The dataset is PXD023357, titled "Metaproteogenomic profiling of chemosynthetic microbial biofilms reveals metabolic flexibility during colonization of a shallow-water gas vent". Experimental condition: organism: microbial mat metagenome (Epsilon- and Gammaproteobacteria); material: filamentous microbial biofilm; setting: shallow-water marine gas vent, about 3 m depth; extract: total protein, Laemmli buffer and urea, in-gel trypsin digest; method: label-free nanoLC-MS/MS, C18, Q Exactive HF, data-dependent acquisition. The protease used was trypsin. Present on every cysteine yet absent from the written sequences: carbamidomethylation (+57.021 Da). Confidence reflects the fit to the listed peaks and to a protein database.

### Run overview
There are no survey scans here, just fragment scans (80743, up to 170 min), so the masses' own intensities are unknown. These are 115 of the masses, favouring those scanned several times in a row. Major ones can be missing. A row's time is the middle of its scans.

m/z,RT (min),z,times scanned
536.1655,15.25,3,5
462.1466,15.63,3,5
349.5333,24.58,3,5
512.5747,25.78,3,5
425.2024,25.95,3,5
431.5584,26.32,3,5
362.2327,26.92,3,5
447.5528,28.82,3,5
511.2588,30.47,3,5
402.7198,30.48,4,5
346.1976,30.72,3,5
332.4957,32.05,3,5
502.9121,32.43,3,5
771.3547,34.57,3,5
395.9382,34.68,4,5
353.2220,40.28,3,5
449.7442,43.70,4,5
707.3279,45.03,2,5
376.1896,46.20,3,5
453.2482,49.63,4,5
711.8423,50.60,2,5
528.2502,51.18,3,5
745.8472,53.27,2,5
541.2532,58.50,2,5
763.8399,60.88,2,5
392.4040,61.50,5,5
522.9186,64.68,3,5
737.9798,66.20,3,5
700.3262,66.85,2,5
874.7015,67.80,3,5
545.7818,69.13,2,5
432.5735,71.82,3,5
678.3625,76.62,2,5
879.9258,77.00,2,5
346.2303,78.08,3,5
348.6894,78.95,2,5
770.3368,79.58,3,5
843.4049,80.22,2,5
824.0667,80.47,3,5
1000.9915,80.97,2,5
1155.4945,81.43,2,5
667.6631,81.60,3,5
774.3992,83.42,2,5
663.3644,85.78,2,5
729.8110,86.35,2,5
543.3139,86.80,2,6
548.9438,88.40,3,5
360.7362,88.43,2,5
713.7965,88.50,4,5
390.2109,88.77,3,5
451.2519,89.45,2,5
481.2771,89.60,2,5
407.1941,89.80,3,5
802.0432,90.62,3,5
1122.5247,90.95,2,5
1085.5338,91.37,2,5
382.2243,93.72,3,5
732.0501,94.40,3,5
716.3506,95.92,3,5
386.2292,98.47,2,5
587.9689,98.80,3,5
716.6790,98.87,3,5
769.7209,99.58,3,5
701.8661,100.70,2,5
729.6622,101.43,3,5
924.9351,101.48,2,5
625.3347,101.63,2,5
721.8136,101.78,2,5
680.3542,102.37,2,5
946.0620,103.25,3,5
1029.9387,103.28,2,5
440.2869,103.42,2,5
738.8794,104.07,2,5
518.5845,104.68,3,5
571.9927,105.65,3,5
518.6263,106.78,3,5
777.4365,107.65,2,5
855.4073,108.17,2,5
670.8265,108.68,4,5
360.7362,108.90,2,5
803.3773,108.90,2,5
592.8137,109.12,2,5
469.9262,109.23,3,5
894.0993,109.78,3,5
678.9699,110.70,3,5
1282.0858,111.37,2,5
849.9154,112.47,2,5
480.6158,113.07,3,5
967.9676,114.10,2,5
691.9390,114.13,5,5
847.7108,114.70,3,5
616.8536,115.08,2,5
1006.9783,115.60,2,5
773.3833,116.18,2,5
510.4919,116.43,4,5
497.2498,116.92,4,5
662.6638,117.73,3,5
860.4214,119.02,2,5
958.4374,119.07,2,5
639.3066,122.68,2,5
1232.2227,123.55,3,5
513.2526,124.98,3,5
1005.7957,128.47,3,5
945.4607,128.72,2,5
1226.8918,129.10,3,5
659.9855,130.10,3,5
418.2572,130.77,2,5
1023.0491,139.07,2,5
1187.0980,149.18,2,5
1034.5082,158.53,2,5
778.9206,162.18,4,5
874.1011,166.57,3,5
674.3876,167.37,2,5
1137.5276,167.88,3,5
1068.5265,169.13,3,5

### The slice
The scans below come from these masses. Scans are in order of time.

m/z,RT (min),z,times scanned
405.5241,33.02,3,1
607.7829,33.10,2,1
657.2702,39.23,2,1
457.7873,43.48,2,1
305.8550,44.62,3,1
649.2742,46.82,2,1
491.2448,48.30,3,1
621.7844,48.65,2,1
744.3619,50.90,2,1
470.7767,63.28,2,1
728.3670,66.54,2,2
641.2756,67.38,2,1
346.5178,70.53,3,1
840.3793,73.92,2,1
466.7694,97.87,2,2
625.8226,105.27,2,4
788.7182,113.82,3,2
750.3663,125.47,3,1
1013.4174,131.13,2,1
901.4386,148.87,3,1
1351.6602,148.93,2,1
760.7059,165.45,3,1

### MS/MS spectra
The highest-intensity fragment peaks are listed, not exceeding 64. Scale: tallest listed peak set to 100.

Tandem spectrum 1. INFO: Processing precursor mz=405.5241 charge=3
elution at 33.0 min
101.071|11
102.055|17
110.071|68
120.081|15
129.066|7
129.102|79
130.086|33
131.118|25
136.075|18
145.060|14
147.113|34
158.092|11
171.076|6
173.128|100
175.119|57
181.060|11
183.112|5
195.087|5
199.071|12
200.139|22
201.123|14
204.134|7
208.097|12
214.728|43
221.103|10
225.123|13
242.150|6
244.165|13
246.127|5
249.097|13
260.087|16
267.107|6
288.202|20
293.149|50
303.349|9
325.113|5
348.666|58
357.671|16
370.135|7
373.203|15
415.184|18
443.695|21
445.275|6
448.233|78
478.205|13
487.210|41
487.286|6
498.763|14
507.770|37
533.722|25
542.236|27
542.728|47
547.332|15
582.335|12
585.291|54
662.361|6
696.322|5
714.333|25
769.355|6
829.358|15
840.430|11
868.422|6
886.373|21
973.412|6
Fragment annotation:
175.119,y(1)+ +R
288.202,y(2)+ +L
448.233,y(3)+ +C
585.291,y(4)+ +H
293.149,y(4)++
714.333,y(5)+ +E
357.671,y(5)++
829.358,y(6)+ +D
415.184,y(6)++
886.373,y(7)+ +G
443.695,y(7)++
973.412,y(8)+ +S
487.210,y(8)++
242.150,b(2)+ +IQ
158.092,y(1)-NH3+
696.322,y(5)-H2O+
348.666,y(5)-H2O++
478.205,y(8)-H2O++
542.236,y(9)-H2O++
542.728,y(9)-NH3++
225.123,b(2)-NH3+
145.060,internal SG
249.097,internal EH-H2O
260.087,internal SGD
267.107,internal EH
101.071,immonium Q
102.055,immonium E
110.071,immonium H
Possible sequences:
1) IQSGDEHCLR [0.99]

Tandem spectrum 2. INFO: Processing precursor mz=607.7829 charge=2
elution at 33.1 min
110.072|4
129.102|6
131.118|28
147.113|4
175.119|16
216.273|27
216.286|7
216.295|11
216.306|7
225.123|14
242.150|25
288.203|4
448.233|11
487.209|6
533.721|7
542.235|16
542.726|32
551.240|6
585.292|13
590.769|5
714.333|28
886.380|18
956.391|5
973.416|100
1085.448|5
The same neutral mass as scan 1, at another charge and at about the same time. The peaks in common include scan 1's y(1)+, y(2)+, y(3)+, y(4)+, y(5)+, y(7)+, y(8)+ and y(8)++.
Fragment annotation:
175.119,y(1)+ +R
288.203,y(2)+ +L
448.233,y(3)+ +C
585.292,y(4)+ +H
714.333,y(5)+ +E
886.380,y(7)+ +GD
973.416,y(8)+ +S
487.209,y(8)++
551.240,y(9)++ +Q
242.150,b(2)+ +IQ
956.391,y(8)-NH3+
542.235,y(9)-H2O++
542.726,y(9)-NH3++
225.123,b(2)-NH3+
110.072,immonium H
Possible sequences:
1) IQSGDEHCLR [0.99]

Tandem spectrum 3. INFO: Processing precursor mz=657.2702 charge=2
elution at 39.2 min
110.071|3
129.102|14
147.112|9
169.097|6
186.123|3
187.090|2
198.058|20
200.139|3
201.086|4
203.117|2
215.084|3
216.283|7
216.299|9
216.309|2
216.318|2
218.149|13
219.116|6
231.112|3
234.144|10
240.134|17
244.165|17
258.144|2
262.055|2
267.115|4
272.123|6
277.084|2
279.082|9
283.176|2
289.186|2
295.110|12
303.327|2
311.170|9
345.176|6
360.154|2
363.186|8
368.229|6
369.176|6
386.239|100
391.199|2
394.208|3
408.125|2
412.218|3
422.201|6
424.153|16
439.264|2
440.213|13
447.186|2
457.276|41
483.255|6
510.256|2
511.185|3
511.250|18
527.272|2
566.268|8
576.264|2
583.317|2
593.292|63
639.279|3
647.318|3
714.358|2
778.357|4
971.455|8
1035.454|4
Fragment annotation:
147.112,y(1)+ +K
244.165,y(2)+ +P
391.199,y(3)+ +M[Oxidation]
647.318,y(6)+ +GQA
778.357,y(7)+ +M
1035.454,y(9)+ +EQ
279.082,b(2)+ +M[Oxidation]M
408.125,b(3)+ +E
129.102,y(1)-H2O+
583.317,y(6)-CH4SO+
714.358,y(7)-CH4SO+
971.455,y(9)-CH4SO+
215.084,b(2)-CH4SO+
Possible sequences:
1) M[Oxidation]MEQMGQAM[Oxidation]PK [0.50]
2) MM[Oxidation]EQMGQAM[Oxidation]PK [0.35]

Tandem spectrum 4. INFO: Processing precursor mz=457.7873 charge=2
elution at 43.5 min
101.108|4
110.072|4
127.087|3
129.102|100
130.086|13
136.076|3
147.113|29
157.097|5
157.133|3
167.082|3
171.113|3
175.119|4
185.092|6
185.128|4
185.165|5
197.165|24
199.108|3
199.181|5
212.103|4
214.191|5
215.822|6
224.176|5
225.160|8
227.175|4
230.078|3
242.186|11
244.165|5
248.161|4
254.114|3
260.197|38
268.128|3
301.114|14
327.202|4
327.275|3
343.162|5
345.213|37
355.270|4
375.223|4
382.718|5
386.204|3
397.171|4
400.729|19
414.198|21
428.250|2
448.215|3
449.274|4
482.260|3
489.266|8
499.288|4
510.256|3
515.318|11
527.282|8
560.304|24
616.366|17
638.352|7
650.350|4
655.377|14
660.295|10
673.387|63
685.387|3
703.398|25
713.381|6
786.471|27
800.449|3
Fragment annotation:
147.113,y(1)+ +K
260.197,y(2)+ +L
375.223,y(3)+ +D
489.266,y(4)+ +N
560.304,y(5)+ +A
673.387,y(6)+ +L
786.471,y(7)+ +I
242.186,b(2)+ +KI
355.270,b(3)+ +L
655.377,b(6)+ +AND
129.102,y(1)-H2O+
130.086,y(1)-NH3+
224.176,b(2)-H2O+
225.160,b(2)-NH3+
638.352,b(6)-NH3+
101.108,a(1)+
214.191,a(2)+
327.275,a(3)+
449.274,prec-NH3++
301.114,internal AND
343.162,internal NDL
414.198,internal LAND
Possible sequences:
1) KILANDLK [0.99]

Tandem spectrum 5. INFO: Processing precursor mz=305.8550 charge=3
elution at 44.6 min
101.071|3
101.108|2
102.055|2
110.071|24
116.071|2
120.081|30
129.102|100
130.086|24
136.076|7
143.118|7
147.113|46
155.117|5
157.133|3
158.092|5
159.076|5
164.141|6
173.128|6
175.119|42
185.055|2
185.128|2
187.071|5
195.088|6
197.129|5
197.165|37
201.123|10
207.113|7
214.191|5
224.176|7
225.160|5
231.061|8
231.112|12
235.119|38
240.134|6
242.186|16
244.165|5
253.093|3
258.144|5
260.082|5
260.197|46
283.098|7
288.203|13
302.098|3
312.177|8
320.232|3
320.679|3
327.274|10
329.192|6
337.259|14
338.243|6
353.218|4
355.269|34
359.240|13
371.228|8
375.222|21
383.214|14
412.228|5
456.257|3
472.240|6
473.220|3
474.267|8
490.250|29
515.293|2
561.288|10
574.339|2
Relative to scan 4, the neutral mass is about 0.98 Da heavier. Shared peaks include scan 4's b(2)+, b(3)+, y(1)+, y(2)+ and y(3)+. Moved by the same mass: that scan's y(4)+ to 490.250, y(5)+ to 561.288.
Fragment annotation:
147.113,y(1)+ +K
260.197,y(2)+ +L
375.222,y(3)+ +D
490.250,y(4)+ +N[Deamidated]
561.288,y(5)+ +A
242.186,b(2)+ +KI
355.269,b(3)+ +L
129.102,y(1)-H2O+
130.086,y(1)-NH3+
472.240,y(4)-H2O+
473.220,y(4)-NH3+
224.176,b(2)-H2O+
225.160,b(2)-NH3+
337.259,b(3)-H2O+
338.243,b(3)-NH3+
101.108,a(1)+
214.191,a(2)+
327.274,a(3)+
302.098,internal AN[Deamidated]D
Possible sequences:
1) KILAN[Deamidated]DLK [0.99]

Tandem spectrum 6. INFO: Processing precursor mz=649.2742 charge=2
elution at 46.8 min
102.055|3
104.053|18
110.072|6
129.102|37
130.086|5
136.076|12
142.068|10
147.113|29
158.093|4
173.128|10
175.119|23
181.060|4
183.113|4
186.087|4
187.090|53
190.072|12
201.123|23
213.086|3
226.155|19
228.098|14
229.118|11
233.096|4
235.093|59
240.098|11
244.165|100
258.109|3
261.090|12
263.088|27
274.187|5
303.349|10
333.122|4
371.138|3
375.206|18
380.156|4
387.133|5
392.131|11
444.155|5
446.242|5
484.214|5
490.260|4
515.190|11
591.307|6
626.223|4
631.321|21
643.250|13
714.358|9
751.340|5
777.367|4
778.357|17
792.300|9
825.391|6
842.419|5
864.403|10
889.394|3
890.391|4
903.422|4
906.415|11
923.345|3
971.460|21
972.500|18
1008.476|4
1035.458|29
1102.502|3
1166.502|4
Fragment annotation:
147.113,y(1)+ +K
244.165,y(2)+ +P
375.206,y(3)+ +M
446.242,y(4)+ +A
631.321,y(6)+ +GQ
778.357,y(7)+ +M[Oxidation]
906.415,y(8)+ +Q
1035.458,y(9)+ +E
1166.502,y(10)+ +M
263.088,b(2)+ +MM
392.131,b(3)+ +E
923.345,b(8)+
129.102,y(1)-H2O+
130.086,y(1)-NH3+
226.155,y(2)-H2O+
714.358,y(7)-CH4SO+
842.419,y(8)-CH4SO+
889.394,y(8)-NH3+
971.460,y(9)-CH4SO+
1102.502,y(10)-CH4SO+
235.093,a(2)+
158.093,internal GQ-CO
186.087,internal GQ
233.096,internal ME-CO
240.098,internal EQ-H2O
258.109,internal EQ
261.090,internal ME
333.122,internal QM[Oxidation]G
102.055,immonium E
104.053,immonium M
Possible sequences:
1) MMEQM[Oxidation]GQAMPK [0.99]

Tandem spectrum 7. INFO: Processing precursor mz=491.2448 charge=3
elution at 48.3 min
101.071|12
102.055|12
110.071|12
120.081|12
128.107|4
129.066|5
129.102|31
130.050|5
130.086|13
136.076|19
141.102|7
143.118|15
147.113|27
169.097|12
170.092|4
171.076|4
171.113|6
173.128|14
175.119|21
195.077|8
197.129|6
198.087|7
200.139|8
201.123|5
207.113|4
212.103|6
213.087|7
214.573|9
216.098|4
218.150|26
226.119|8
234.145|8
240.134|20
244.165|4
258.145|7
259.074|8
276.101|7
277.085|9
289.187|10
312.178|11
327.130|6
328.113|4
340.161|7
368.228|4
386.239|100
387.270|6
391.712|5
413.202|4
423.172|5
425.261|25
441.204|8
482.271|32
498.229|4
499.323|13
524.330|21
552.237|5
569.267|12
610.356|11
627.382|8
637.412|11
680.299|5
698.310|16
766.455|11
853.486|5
Fragment annotation:
147.113,y(1)+ +K
218.150,y(2)+ +A
289.187,y(3)+ +A
386.239,y(4)+ +P
499.323,y(5)+ +I
627.382,y(6)+ +Q
212.103,b(2)+ +NP
340.161,b(3)+ +Q
441.204,b(4)+ +T
498.229,b(5)+ +G
569.267,b(6)+ +A
698.310,b(7)+ +E
129.102,y(1)-H2O+
130.086,y(1)-NH3+
200.139,y(2)-H2O+
201.123,y(2)-NH3+
368.228,y(4)-H2O+
610.356,y(6)-NH3+
195.077,b(2)-NH3+
552.237,b(6)-NH3+
680.299,b(7)-H2O+
240.134,internal PAA
101.071,immonium Q
102.055,immonium E
Possible sequences:
1) NPQTGAEM[Oxidation]QIPAAK [0.99]

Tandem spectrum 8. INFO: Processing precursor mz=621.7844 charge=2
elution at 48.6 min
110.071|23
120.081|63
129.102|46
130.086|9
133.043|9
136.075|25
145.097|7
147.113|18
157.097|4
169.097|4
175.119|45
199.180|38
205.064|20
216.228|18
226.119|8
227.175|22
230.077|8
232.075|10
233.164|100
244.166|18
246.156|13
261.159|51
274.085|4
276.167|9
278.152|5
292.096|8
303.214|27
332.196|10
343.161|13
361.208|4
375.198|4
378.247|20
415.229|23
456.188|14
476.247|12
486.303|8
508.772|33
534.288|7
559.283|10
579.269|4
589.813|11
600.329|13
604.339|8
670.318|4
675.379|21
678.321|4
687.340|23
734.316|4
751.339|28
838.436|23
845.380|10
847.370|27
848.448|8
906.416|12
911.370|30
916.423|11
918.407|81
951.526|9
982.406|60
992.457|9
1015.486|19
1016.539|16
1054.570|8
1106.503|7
Fragment annotation:
175.119,y(1)+ +R
246.156,y(2)+ +A
375.198,y(3)+ +E
476.247,y(4)+ +T
751.339,y(6)+ +QM[Oxidation]
911.370,y(7)+ +C
456.188,y(7)++
982.406,y(8)+ +A
261.159,b(2)+ +FL
332.196,b(3)+ +A
559.283,y(5)-CH4SO+
687.340,y(6)-CH4SO+
734.316,y(6)-NH3+
847.370,y(7)-CH4SO+
918.407,y(8)-CH4SO+
233.164,a(2)+
120.081,immonium F
133.043,immonium C(cam)
Possible sequences:
1) FLACQM[Oxidation]TEAR [0.95]

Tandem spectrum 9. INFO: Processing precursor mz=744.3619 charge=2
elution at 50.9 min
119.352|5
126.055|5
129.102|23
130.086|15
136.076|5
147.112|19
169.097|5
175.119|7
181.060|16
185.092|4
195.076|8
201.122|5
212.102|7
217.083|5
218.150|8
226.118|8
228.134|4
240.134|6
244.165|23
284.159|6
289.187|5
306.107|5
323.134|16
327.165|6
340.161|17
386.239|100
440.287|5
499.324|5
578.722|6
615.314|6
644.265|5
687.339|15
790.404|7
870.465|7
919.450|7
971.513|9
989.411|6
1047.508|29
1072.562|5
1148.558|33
Against scan 7, the neutral mass is about 16.00 Da heavier. Shared peaks include that scan's b(2)+, b(3)+, y(1)+, y(2)+, y(3)+, y(4)+ and y(5)+.
Fragment annotation:
147.112,y(1)+ +K
218.150,y(2)+ +A
289.187,y(3)+ +A
386.239,y(4)+ +P
499.324,y(5)+ +I
790.404,y(7)+ +M[Dioxidation]Q
919.450,y(8)+ +E
1047.508,y(10)+ +GA
1148.558,y(11)+ +T
687.339,y(13)++ +PQ
212.102,b(2)+ +NP
340.161,b(3)+ +Q
129.102,y(1)-H2O+
130.086,y(1)-NH3+
201.122,y(2)-NH3+
195.076,b(2)-NH3+
323.134,b(3)-NH3+
169.097,internal PA
226.118,internal PQ
240.134,internal PAA
327.165,internal PQT
Possible sequences:
1) NPQTGAEM[Dioxidation]QIPAAK [0.90]

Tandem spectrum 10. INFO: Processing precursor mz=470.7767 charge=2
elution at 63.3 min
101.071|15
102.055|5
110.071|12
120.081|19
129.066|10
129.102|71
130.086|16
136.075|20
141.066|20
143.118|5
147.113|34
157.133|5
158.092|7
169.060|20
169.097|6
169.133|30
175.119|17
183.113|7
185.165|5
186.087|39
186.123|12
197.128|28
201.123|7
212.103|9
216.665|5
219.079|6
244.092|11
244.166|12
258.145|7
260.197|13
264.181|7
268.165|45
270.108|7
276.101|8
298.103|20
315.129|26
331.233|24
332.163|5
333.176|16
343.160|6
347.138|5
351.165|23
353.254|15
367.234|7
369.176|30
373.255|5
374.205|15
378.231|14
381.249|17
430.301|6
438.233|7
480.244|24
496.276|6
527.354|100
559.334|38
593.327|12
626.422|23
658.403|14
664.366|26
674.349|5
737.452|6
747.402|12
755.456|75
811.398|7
Fragment annotation:
147.113,y(1)+ +K
260.197,y(2)+ +I
331.233,y(3)+ +A
430.301,y(4)+ +V
527.354,y(5)+ +P
264.181,y(5)++
626.422,y(6)+ +V
186.087,b(2)+ +AN
315.129,b(3)+ +E
129.102,y(1)-H2O+
130.086,y(1)-NH3+
737.452,y(7)-H2O+
169.060,b(2)-NH3+
298.103,b(3)-NH3+
158.092,a(2)+
268.165,internal PVA
343.160,internal NEV
367.234,internal VPVA
381.249,internal PVAI
102.055,immonium E
Possible sequences:
1) ANEVPVAIK [0.99]

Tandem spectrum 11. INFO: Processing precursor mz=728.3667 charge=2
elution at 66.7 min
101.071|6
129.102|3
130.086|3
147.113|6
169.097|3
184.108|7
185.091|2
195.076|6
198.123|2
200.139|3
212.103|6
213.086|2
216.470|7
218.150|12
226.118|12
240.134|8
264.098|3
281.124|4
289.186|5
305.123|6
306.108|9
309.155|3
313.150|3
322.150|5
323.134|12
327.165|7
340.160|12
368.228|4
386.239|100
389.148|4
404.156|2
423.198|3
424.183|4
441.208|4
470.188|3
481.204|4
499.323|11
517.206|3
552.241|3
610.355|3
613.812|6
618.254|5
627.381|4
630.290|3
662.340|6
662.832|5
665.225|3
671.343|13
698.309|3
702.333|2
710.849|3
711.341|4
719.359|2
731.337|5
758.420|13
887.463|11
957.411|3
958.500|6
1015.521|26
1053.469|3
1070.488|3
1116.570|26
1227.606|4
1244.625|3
Against scan 7, this peptide measures about 15.99 Da lighter. Shared peaks include that scan's b(4)+, b(7)+, y(1)+, y(2)+, y(3)+, y(4)+, y(5)+ and y(6)+.
Fragment annotation:
147.113,y(1)+ +K
218.150,y(2)+ +A
289.186,y(3)+ +A
386.239,y(4)+ +P
499.323,y(5)+ +I
627.381,y(6)+ +Q
758.420,y(7)+ +M
887.463,y(8)+ +E
958.500,y(9)+ +A
1015.521,y(10)+ +G
1116.570,y(11)+ +T
1244.625,y(12)+ +Q
671.343,y(13)++ +P
212.103,b(2)+ +NP
340.160,b(3)+ +Q
441.208,b(4)+ +T
698.309,b(7)+ +GAE
957.411,b(9)+ +MQ
1070.488,b(10)+ +I
129.102,y(1)-H2O+
130.086,y(1)-NH3+
200.139,y(2)-H2O+
368.228,y(4)-H2O+
610.355,y(6)-NH3+
1227.606,y(12)-NH3+
613.812,y(12)-H2O++
662.340,y(13)-H2O++
662.832,y(13)-NH3++
195.076,b(2)-NH3+
322.150,b(3)-H2O+
323.134,b(3)-NH3+
423.198,b(4)-H2O+
424.183,b(4)-NH3+
481.204,b(5)-NH3+
552.241,b(6)-NH3+
1053.469,b(10)-NH3+
184.108,a(2)+
719.359,prec-H2O++
169.097,internal PA
198.123,internal PQ-CO
226.118,internal PQ
240.134,internal PAA
309.155,internal PQT-H2O
327.165,internal PQT
389.148,internal EMQ
101.071,immonium Q
Possible sequences:
1) NPQTGAEMQIPAAK [0.99]

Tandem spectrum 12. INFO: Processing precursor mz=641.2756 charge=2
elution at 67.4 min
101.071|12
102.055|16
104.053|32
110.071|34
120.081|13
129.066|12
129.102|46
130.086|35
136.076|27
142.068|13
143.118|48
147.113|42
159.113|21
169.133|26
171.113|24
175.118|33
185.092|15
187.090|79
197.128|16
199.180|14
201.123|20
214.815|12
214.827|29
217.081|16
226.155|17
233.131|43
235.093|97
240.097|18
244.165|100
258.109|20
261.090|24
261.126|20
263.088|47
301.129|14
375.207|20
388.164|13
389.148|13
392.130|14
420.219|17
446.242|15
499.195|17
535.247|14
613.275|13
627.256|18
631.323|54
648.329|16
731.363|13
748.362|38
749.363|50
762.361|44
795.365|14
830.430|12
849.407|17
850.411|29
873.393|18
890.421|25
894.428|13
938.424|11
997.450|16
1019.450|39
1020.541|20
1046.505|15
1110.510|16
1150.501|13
Against scan 6, this peptide measures about 16.00 Da lighter. The peaks in common include that scan's b(2)+, b(3)+, y(1)+, y(2)+, y(3)+, y(4)+ and y(6)+. Shifted by that mass: scan 6's y(7)+ to 762.361, y(8)+ to 890.421, y(10)+ to 1150.501.
Fragment annotation:
147.113,y(1)+ +K
244.165,y(2)+ +P
375.207,y(3)+ +M
446.242,y(4)+ +A
631.323,y(6)+ +GQ
762.361,y(7)+ +M
890.421,y(8)+ +Q
1150.501,y(10)+ +ME
263.088,b(2)+ +MM
392.130,b(3)+ +E
129.102,y(1)-H2O+
130.086,y(1)-NH3+
226.155,y(2)-H2O+
873.393,y(8)-NH3+
235.093,a(2)+
388.164,internal MGQA
389.148,internal MEQ
101.071,immonium Q
102.055,immonium E
104.053,immonium M
Possible sequences:
1) MMEQMGQAMPK [0.99]

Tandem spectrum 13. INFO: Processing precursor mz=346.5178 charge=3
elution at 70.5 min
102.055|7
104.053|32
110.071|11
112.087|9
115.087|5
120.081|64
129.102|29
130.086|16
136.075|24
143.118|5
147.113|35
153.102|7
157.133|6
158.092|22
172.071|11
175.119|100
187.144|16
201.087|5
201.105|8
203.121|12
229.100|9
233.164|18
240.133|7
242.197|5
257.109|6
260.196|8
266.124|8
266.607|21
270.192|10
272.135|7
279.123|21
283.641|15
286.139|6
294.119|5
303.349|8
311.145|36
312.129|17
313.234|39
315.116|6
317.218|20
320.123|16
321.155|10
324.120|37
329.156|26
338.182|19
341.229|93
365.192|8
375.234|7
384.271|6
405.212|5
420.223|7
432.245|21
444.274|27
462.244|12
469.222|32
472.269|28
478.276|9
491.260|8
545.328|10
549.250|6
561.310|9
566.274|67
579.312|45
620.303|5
Fragment annotation:
175.119,y(1)+ +R
338.182,y(2)+ +Y
469.222,y(3)+ +M
566.274,y(4)+ +P
283.641,y(4)++
270.192,b(2)+ +RL
341.229,b(3)+ +A
472.269,b(4)+ +M
158.092,y(1)-NH3+
321.155,y(2)-NH3+
549.250,y(4)-NH3+
242.197,a(2)+
313.234,a(3)+
444.274,a(4)+
201.105,internal MP-CO
229.100,internal MP
104.053,immonium M
112.087,immonium R-NH3
136.075,immonium Y
Possible sequences:
1) RLAMPMYR [0.99]

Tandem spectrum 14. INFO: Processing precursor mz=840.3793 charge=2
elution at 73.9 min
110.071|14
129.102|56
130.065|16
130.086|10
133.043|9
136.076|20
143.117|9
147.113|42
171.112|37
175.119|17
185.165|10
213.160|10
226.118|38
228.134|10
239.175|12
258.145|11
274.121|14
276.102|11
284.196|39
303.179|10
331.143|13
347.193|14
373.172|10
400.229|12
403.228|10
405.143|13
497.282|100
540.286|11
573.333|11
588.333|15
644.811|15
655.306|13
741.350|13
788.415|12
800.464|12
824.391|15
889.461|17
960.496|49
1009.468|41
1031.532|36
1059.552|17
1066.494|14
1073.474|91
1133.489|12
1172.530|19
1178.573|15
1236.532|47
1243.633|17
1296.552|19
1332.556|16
Fragment annotation:
175.119,y(1)+ +R
303.179,y(3)+ +GA
400.229,y(4)+ +P
497.282,y(5)+ +P
741.350,y(7)+ +N[Deamidated]E
1073.474,y(10)+ +GQM[Oxidation]
1236.532,y(11)+ +Y
171.112,b(2)+ +VA
284.196,b(3)+ +L
824.391,y(8)-CH4SO+
1009.468,y(10)-CH4SO+
1172.530,y(11)-CH4SO+
1332.556,y(12)-CH4SO+
143.117,a(2)+
226.118,internal PGA
133.043,immonium C(cam)
136.076,immonium Y
Possible sequences:
1) VALCYGQM[Oxidation]N[Deamidated]EPPGAR [0.95]

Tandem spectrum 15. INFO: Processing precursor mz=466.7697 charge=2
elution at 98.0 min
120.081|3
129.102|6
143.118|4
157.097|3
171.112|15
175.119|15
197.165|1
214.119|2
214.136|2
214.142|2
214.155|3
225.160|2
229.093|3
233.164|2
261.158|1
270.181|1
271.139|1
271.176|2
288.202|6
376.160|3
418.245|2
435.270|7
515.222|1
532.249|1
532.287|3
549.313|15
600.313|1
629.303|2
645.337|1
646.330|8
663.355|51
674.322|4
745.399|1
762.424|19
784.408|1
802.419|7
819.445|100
Fragment annotation:
175.119,y(1)+ +R
288.202,y(2)+ +I
435.270,y(3)+ +F
549.313,y(4)+ +N
663.355,y(5)+ +N
762.424,y(6)+ +V
819.445,y(7)+ +G
171.112,b(2)+ +IG
270.181,b(3)+ +V
645.337,b(6)+ +NNF
271.176,y(2)-NH3+
418.245,y(3)-NH3+
532.287,y(4)-NH3+
646.330,y(5)-NH3+
745.399,y(6)-NH3+
802.419,y(7)-NH3+
143.118,a(2)+
129.102,internal GV-CO
157.097,internal GV
214.119,internal VN
229.093,internal NN
233.164,internal FI-CO
261.158,internal FI
271.139,internal GVN
376.160,internal NNF
120.081,immonium F
Possible sequences:
1) IGVNNFIR [0.99]

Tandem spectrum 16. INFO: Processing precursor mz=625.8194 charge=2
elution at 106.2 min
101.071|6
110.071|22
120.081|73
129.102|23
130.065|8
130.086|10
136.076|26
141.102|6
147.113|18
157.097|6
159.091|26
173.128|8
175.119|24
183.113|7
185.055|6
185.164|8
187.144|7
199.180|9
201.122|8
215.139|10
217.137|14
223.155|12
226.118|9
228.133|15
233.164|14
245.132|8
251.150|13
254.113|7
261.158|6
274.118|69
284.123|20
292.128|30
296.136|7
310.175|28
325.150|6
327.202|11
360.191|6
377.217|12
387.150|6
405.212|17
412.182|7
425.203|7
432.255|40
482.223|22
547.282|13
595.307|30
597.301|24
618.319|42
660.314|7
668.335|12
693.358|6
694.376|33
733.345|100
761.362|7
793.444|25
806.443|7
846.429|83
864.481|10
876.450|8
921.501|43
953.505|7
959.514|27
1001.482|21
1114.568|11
Fragment annotation:
147.113,y(1)+ +K
310.175,y(2)+ +Y
425.203,y(3)+ +D
482.223,y(4)+ +G
595.307,y(5)+ +L
694.376,y(6)+ +V
793.444,y(7)+ +V
864.481,y(8)+ +A
921.501,y(9)+ +G
387.150,b(4)+
129.102,y(1)-H2O+
130.086,y(1)-NH3+
228.133,internal VGA
327.202,internal VGAV
136.076,immonium Y
Possible sequences:
1) DS[Formyl]VGAVVLGDYK [0.65]
2) [Formyl]-DSVGAVVLGDYK [0.10]
Probably mixed in: GSFLIDADGTVR [z=2] - y(1)+ 175.119, b(3)+ 292.128, b(4)+ 405.212, y(4)+ 432.255, y(5)+ 547.282, y(6)+ 618.319, y(7)+ 733.345, y(8)+ 846.429, y(9)+ 959.514

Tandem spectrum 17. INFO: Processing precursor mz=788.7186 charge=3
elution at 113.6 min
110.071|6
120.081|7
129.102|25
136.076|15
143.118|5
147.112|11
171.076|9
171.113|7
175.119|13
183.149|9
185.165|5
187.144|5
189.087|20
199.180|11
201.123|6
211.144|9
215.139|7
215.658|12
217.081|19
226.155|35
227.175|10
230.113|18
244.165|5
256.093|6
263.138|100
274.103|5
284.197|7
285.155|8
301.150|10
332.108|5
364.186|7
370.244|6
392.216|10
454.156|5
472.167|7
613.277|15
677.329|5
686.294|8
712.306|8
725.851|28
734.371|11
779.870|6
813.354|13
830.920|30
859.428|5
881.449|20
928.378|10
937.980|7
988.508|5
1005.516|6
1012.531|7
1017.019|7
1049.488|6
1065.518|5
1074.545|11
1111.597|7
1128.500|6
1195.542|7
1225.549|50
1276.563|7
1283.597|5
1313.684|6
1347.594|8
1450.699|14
Fragment annotation:
175.119,y(1)+ +R
712.306,y(6)+
813.354,y(7)+ +T
928.378,y(8)+ +D
1128.500,y(10)+ +SI
1225.549,y(11)+ +P
613.277,y(11)++
677.329,y(12)++ +K
1450.699,y(13)+ +P
725.851,y(13)++
830.920,y(15)++ +PL
881.449,y(16)++ +T
937.980,y(17)++ +L
988.508,y(18)++ +T
1017.019,y(19)++ +G
217.081,b(2)+ +SE
332.108,b(3)+ +D
1065.518,y(20)-H2O++
472.167,b(5)-H2O+
686.294,b(7)-H2O+
189.087,a(2)+
183.149,internal PL-CO
187.144,internal TL-CO
201.123,internal SI
211.144,internal PL
215.139,internal TL
226.155,internal PK
256.093,internal DGT-H2O
274.103,internal DGT
120.081,immonium F
Possible sequences:
1) SEDGTLTPLPKPSIDTGM[Oxidation]GFER [0.85]

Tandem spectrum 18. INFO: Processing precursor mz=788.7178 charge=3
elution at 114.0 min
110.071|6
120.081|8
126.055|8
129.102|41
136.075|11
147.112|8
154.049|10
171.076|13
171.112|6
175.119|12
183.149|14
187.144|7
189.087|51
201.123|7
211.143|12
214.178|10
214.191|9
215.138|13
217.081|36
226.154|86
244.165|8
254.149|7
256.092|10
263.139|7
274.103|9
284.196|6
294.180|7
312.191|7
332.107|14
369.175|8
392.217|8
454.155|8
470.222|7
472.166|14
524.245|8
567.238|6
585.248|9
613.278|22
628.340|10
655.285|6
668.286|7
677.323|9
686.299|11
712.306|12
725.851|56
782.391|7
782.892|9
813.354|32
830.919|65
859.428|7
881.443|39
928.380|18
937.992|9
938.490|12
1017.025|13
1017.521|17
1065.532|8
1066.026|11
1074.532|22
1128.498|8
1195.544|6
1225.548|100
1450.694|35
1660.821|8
The same precursor as scan 17 and at about the same time. Recurring here: that scan's y(11)++, y(12)++, y(13)+, y(13)++, y(15)++, y(16)++, y(17)++ and y(19)++.
Fragment annotation:
175.119,y(1)+ +R
655.285,y(5)+
712.306,y(6)+ +G
813.354,y(7)+ +T
928.380,y(8)+ +D
1128.498,y(10)+ +SI
1225.548,y(11)+ +P
613.278,y(11)++
677.323,y(12)++ +K
1450.694,y(13)+ +P
725.851,y(13)++
782.391,y(14)++ +L
1660.821,y(15)+ +P
830.919,y(15)++
881.443,y(16)++ +T
937.992,y(17)++ +L
1017.025,y(19)++ +GT
1074.532,y(20)++ +D
217.081,b(2)+ +SE
332.107,b(3)+ +D
1065.532,y(20)-H2O++
1066.026,y(20)-NH3++
472.166,b(5)-H2O+
585.248,b(6)-H2O+
686.299,b(7)-H2O+
189.087,a(2)+
183.149,internal PL-CO
187.144,internal TL-CO
201.123,internal SI
211.143,internal PL
215.138,internal TL
226.154,internal PK
256.092,internal DGT-H2O
274.103,internal DGT
294.180,internal LTP-H2O
312.191,internal LTP
120.081,immonium F
782.892,y(14)++ isotope
938.490,y(17)++ isotope
1017.521,y(19)++ isotope
Possible sequences:
1) SEDGTLTPLPKPSIDTGM[Oxidation]GFER [0.50]
2) SEDGTLTPLPKPSIDTGMGYER [0.35]

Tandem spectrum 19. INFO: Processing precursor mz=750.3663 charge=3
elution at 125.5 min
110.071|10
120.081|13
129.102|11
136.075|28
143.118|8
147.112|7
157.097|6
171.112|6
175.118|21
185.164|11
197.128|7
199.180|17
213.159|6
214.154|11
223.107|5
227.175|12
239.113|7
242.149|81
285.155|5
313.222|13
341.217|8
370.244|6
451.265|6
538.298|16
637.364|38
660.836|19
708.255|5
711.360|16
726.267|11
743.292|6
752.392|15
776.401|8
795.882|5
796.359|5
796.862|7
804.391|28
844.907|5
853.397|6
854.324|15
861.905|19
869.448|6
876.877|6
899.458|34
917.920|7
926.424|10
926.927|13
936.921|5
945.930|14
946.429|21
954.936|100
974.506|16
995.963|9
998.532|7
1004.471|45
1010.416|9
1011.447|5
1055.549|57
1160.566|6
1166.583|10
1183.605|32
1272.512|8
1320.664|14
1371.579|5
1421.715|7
Fragment annotation:
175.118,y(1)+ +R
451.265,y(3)+ +YL
538.298,y(4)+ +S
637.364,y(5)+ +V
752.392,y(6)+ +D
899.458,y(7)+ +F
998.532,y(8)+ +V
1055.549,y(9)+ +G
1183.605,y(10)+ +Q
1320.664,y(11)+ +H
660.836,y(11)++
1421.715,y(12)+ +T
711.360,y(12)++
804.391,y(14)++ +GE
861.905,y(15)++ +D
926.424,y(16)++ +E
954.936,y(17)++ +G
1004.471,y(18)++ +V
242.149,b(3)+ +AGI
341.217,b(4)+ +V
1166.583,y(10)-NH3+
795.882,y(14)-NH3++
853.397,y(15)-NH3++
917.920,y(16)-NH3++
945.930,y(17)-H2O++
946.429,y(17)-NH3++
995.963,y(18)-NH3++
214.154,a(3)+
313.222,a(4)+
129.102,internal VG-CO
143.118,internal GI-CO
157.097,internal VG
171.112,internal GI
185.164,internal IV-CO
213.159,internal IV
239.113,internal TH
285.155,internal QGV
110.071,immonium H
120.081,immonium F
136.075,immonium Y
926.927,y(16)++ isotope
Possible sequences:
1) AGIVGEDGETHQGVFDVSYLR [0.99]

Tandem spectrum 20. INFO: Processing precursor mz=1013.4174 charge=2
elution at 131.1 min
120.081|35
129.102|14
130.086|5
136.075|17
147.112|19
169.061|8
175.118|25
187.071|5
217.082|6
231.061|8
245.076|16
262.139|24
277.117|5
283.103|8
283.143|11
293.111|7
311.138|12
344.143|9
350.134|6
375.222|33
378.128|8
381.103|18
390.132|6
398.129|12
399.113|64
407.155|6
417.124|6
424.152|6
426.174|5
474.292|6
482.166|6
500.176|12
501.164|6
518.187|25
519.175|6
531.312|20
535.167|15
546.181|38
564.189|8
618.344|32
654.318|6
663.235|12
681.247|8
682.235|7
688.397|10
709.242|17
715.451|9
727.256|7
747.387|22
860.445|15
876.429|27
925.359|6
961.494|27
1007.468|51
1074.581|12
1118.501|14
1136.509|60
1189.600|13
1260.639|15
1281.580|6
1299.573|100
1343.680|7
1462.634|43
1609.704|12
Fragment annotation: no ion series assigned
Possible sequences: unassigned
A peptide near this m/z would explain some peaks: EGNDFYYEMEESGVLDK [z=2] - y(1)+ 147.112, b(2)+ 187.071, y(2)+ 262.139, y(3)+ 375.222, y(4)+ 474.292, y(5)+ 531.312, y(6)+ 618.344, y(7)+ 747.387, y(8)+ 876.429, y(9)+ 1007.468, y(10)+ 1136.509, y(11)+ 1299.573, y(12)+ 1462.634, y(13)+ 1609.704

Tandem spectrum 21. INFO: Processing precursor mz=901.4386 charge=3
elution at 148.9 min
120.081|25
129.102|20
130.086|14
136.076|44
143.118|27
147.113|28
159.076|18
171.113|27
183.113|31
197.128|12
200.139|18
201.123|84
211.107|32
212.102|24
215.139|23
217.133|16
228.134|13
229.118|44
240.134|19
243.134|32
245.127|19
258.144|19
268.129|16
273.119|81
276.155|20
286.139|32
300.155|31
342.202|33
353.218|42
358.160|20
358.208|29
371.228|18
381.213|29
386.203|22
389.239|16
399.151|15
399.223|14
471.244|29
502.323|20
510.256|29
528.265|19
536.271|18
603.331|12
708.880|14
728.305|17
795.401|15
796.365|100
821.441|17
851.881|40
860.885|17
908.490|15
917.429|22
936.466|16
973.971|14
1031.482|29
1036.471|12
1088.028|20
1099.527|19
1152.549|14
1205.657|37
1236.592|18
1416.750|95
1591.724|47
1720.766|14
Fragment annotation: no ion series assigned
Possible sequences: unidentified

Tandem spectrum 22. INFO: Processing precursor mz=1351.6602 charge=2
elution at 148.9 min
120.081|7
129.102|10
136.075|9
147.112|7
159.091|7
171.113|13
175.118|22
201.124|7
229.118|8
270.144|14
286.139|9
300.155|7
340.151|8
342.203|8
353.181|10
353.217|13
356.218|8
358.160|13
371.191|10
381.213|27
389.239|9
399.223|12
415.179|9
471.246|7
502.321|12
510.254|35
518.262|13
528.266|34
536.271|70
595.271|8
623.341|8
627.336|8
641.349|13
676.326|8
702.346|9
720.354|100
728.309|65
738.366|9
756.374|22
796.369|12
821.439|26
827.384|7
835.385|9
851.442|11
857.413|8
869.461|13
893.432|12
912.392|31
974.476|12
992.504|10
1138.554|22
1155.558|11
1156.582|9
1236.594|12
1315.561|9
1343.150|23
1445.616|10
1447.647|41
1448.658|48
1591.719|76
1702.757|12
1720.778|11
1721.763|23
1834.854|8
Fragment annotation: no ion series assigned
Possible sequences: unassigned

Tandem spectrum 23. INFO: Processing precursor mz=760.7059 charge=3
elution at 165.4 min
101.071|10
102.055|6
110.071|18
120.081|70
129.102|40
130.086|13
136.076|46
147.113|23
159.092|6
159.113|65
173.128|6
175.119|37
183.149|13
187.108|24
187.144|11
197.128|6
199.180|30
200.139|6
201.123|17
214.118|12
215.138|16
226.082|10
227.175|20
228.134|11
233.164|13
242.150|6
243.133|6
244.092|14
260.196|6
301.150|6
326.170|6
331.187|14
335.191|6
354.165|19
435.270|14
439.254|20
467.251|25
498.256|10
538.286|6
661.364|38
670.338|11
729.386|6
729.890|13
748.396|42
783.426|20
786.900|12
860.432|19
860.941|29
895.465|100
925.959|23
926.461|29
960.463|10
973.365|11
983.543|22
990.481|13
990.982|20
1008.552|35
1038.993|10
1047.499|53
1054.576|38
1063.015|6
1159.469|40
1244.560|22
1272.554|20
Fragment annotation:
175.119,y(1)+ +R
435.270,y(3)+ +FL
661.364,y(5)+ +PE
331.187,y(5)++
748.396,y(6)+ +S
895.465,y(7)+ +F
1008.552,y(8)+ +I
925.959,y(15)++
990.481,y(16)++ +E
1047.499,y(17)++ +N
187.108,b(2)+ +SV
301.150,b(3)+ +N
1159.469,b(10)+
1272.554,b(11)+ +I
1038.993,y(17)-NH3++
159.113,a(2)+
1244.560,a(11)+
199.180,internal II-CO
200.139,internal NI-CO
214.118,internal VN
215.138,internal EL-CO
226.082,internal NE-H2O
227.175,internal II
228.134,internal NI
243.133,internal EL
244.092,internal NE
102.055,immonium E
120.081,immonium F
926.461,y(15)++ isotope
990.982,y(16)++ isotope
Possible sequences:
1) SVNELFDTTNIIFSPEFLR and a potassium ion in place of a proton (+37.956 Da), position not fixed by the fragments [0.90]

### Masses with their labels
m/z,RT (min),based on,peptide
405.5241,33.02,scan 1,IQSGDEHCLR
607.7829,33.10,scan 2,IQSGDEHCLR
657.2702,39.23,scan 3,M[Oxidation]MEQMGQAM[Oxidation]PK (site uncertain)
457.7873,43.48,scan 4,KILANDLK
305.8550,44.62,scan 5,KILAN[Deamidated]DLK
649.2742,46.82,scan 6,MMEQM[Oxidation]GQAMPK
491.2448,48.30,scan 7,NPQTGAEM[Oxidation]QIPAAK
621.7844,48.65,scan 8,FLACQM[Oxidation]TEAR
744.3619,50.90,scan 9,NPQTGAEM[Dioxidation]QIPAAK
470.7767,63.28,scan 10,ANEVPVAIK
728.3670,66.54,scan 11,NPQTGAEMQIPAAK
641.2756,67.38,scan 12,MMEQMGQAMPK
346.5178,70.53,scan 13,RLAMPMYR
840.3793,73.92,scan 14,VALCYGQM[Oxidation]N[Deamidated]EPPGAR
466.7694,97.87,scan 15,IGVNNFIR
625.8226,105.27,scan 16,DS[Formyl]VGAVVLGDYK (uncertain)
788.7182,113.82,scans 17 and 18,SEDGTLTPLPKPSIDTGM[Oxidation]GFER
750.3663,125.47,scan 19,AGIVGEDGETHQGVFDVSYLR
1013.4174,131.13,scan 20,unknown
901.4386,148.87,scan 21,unknown
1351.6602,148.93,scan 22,unknown
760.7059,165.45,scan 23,SVNELFDTTNIIFSPEFLR with a potassium ion in place of a proton (+37.956 Da) (unlocalised)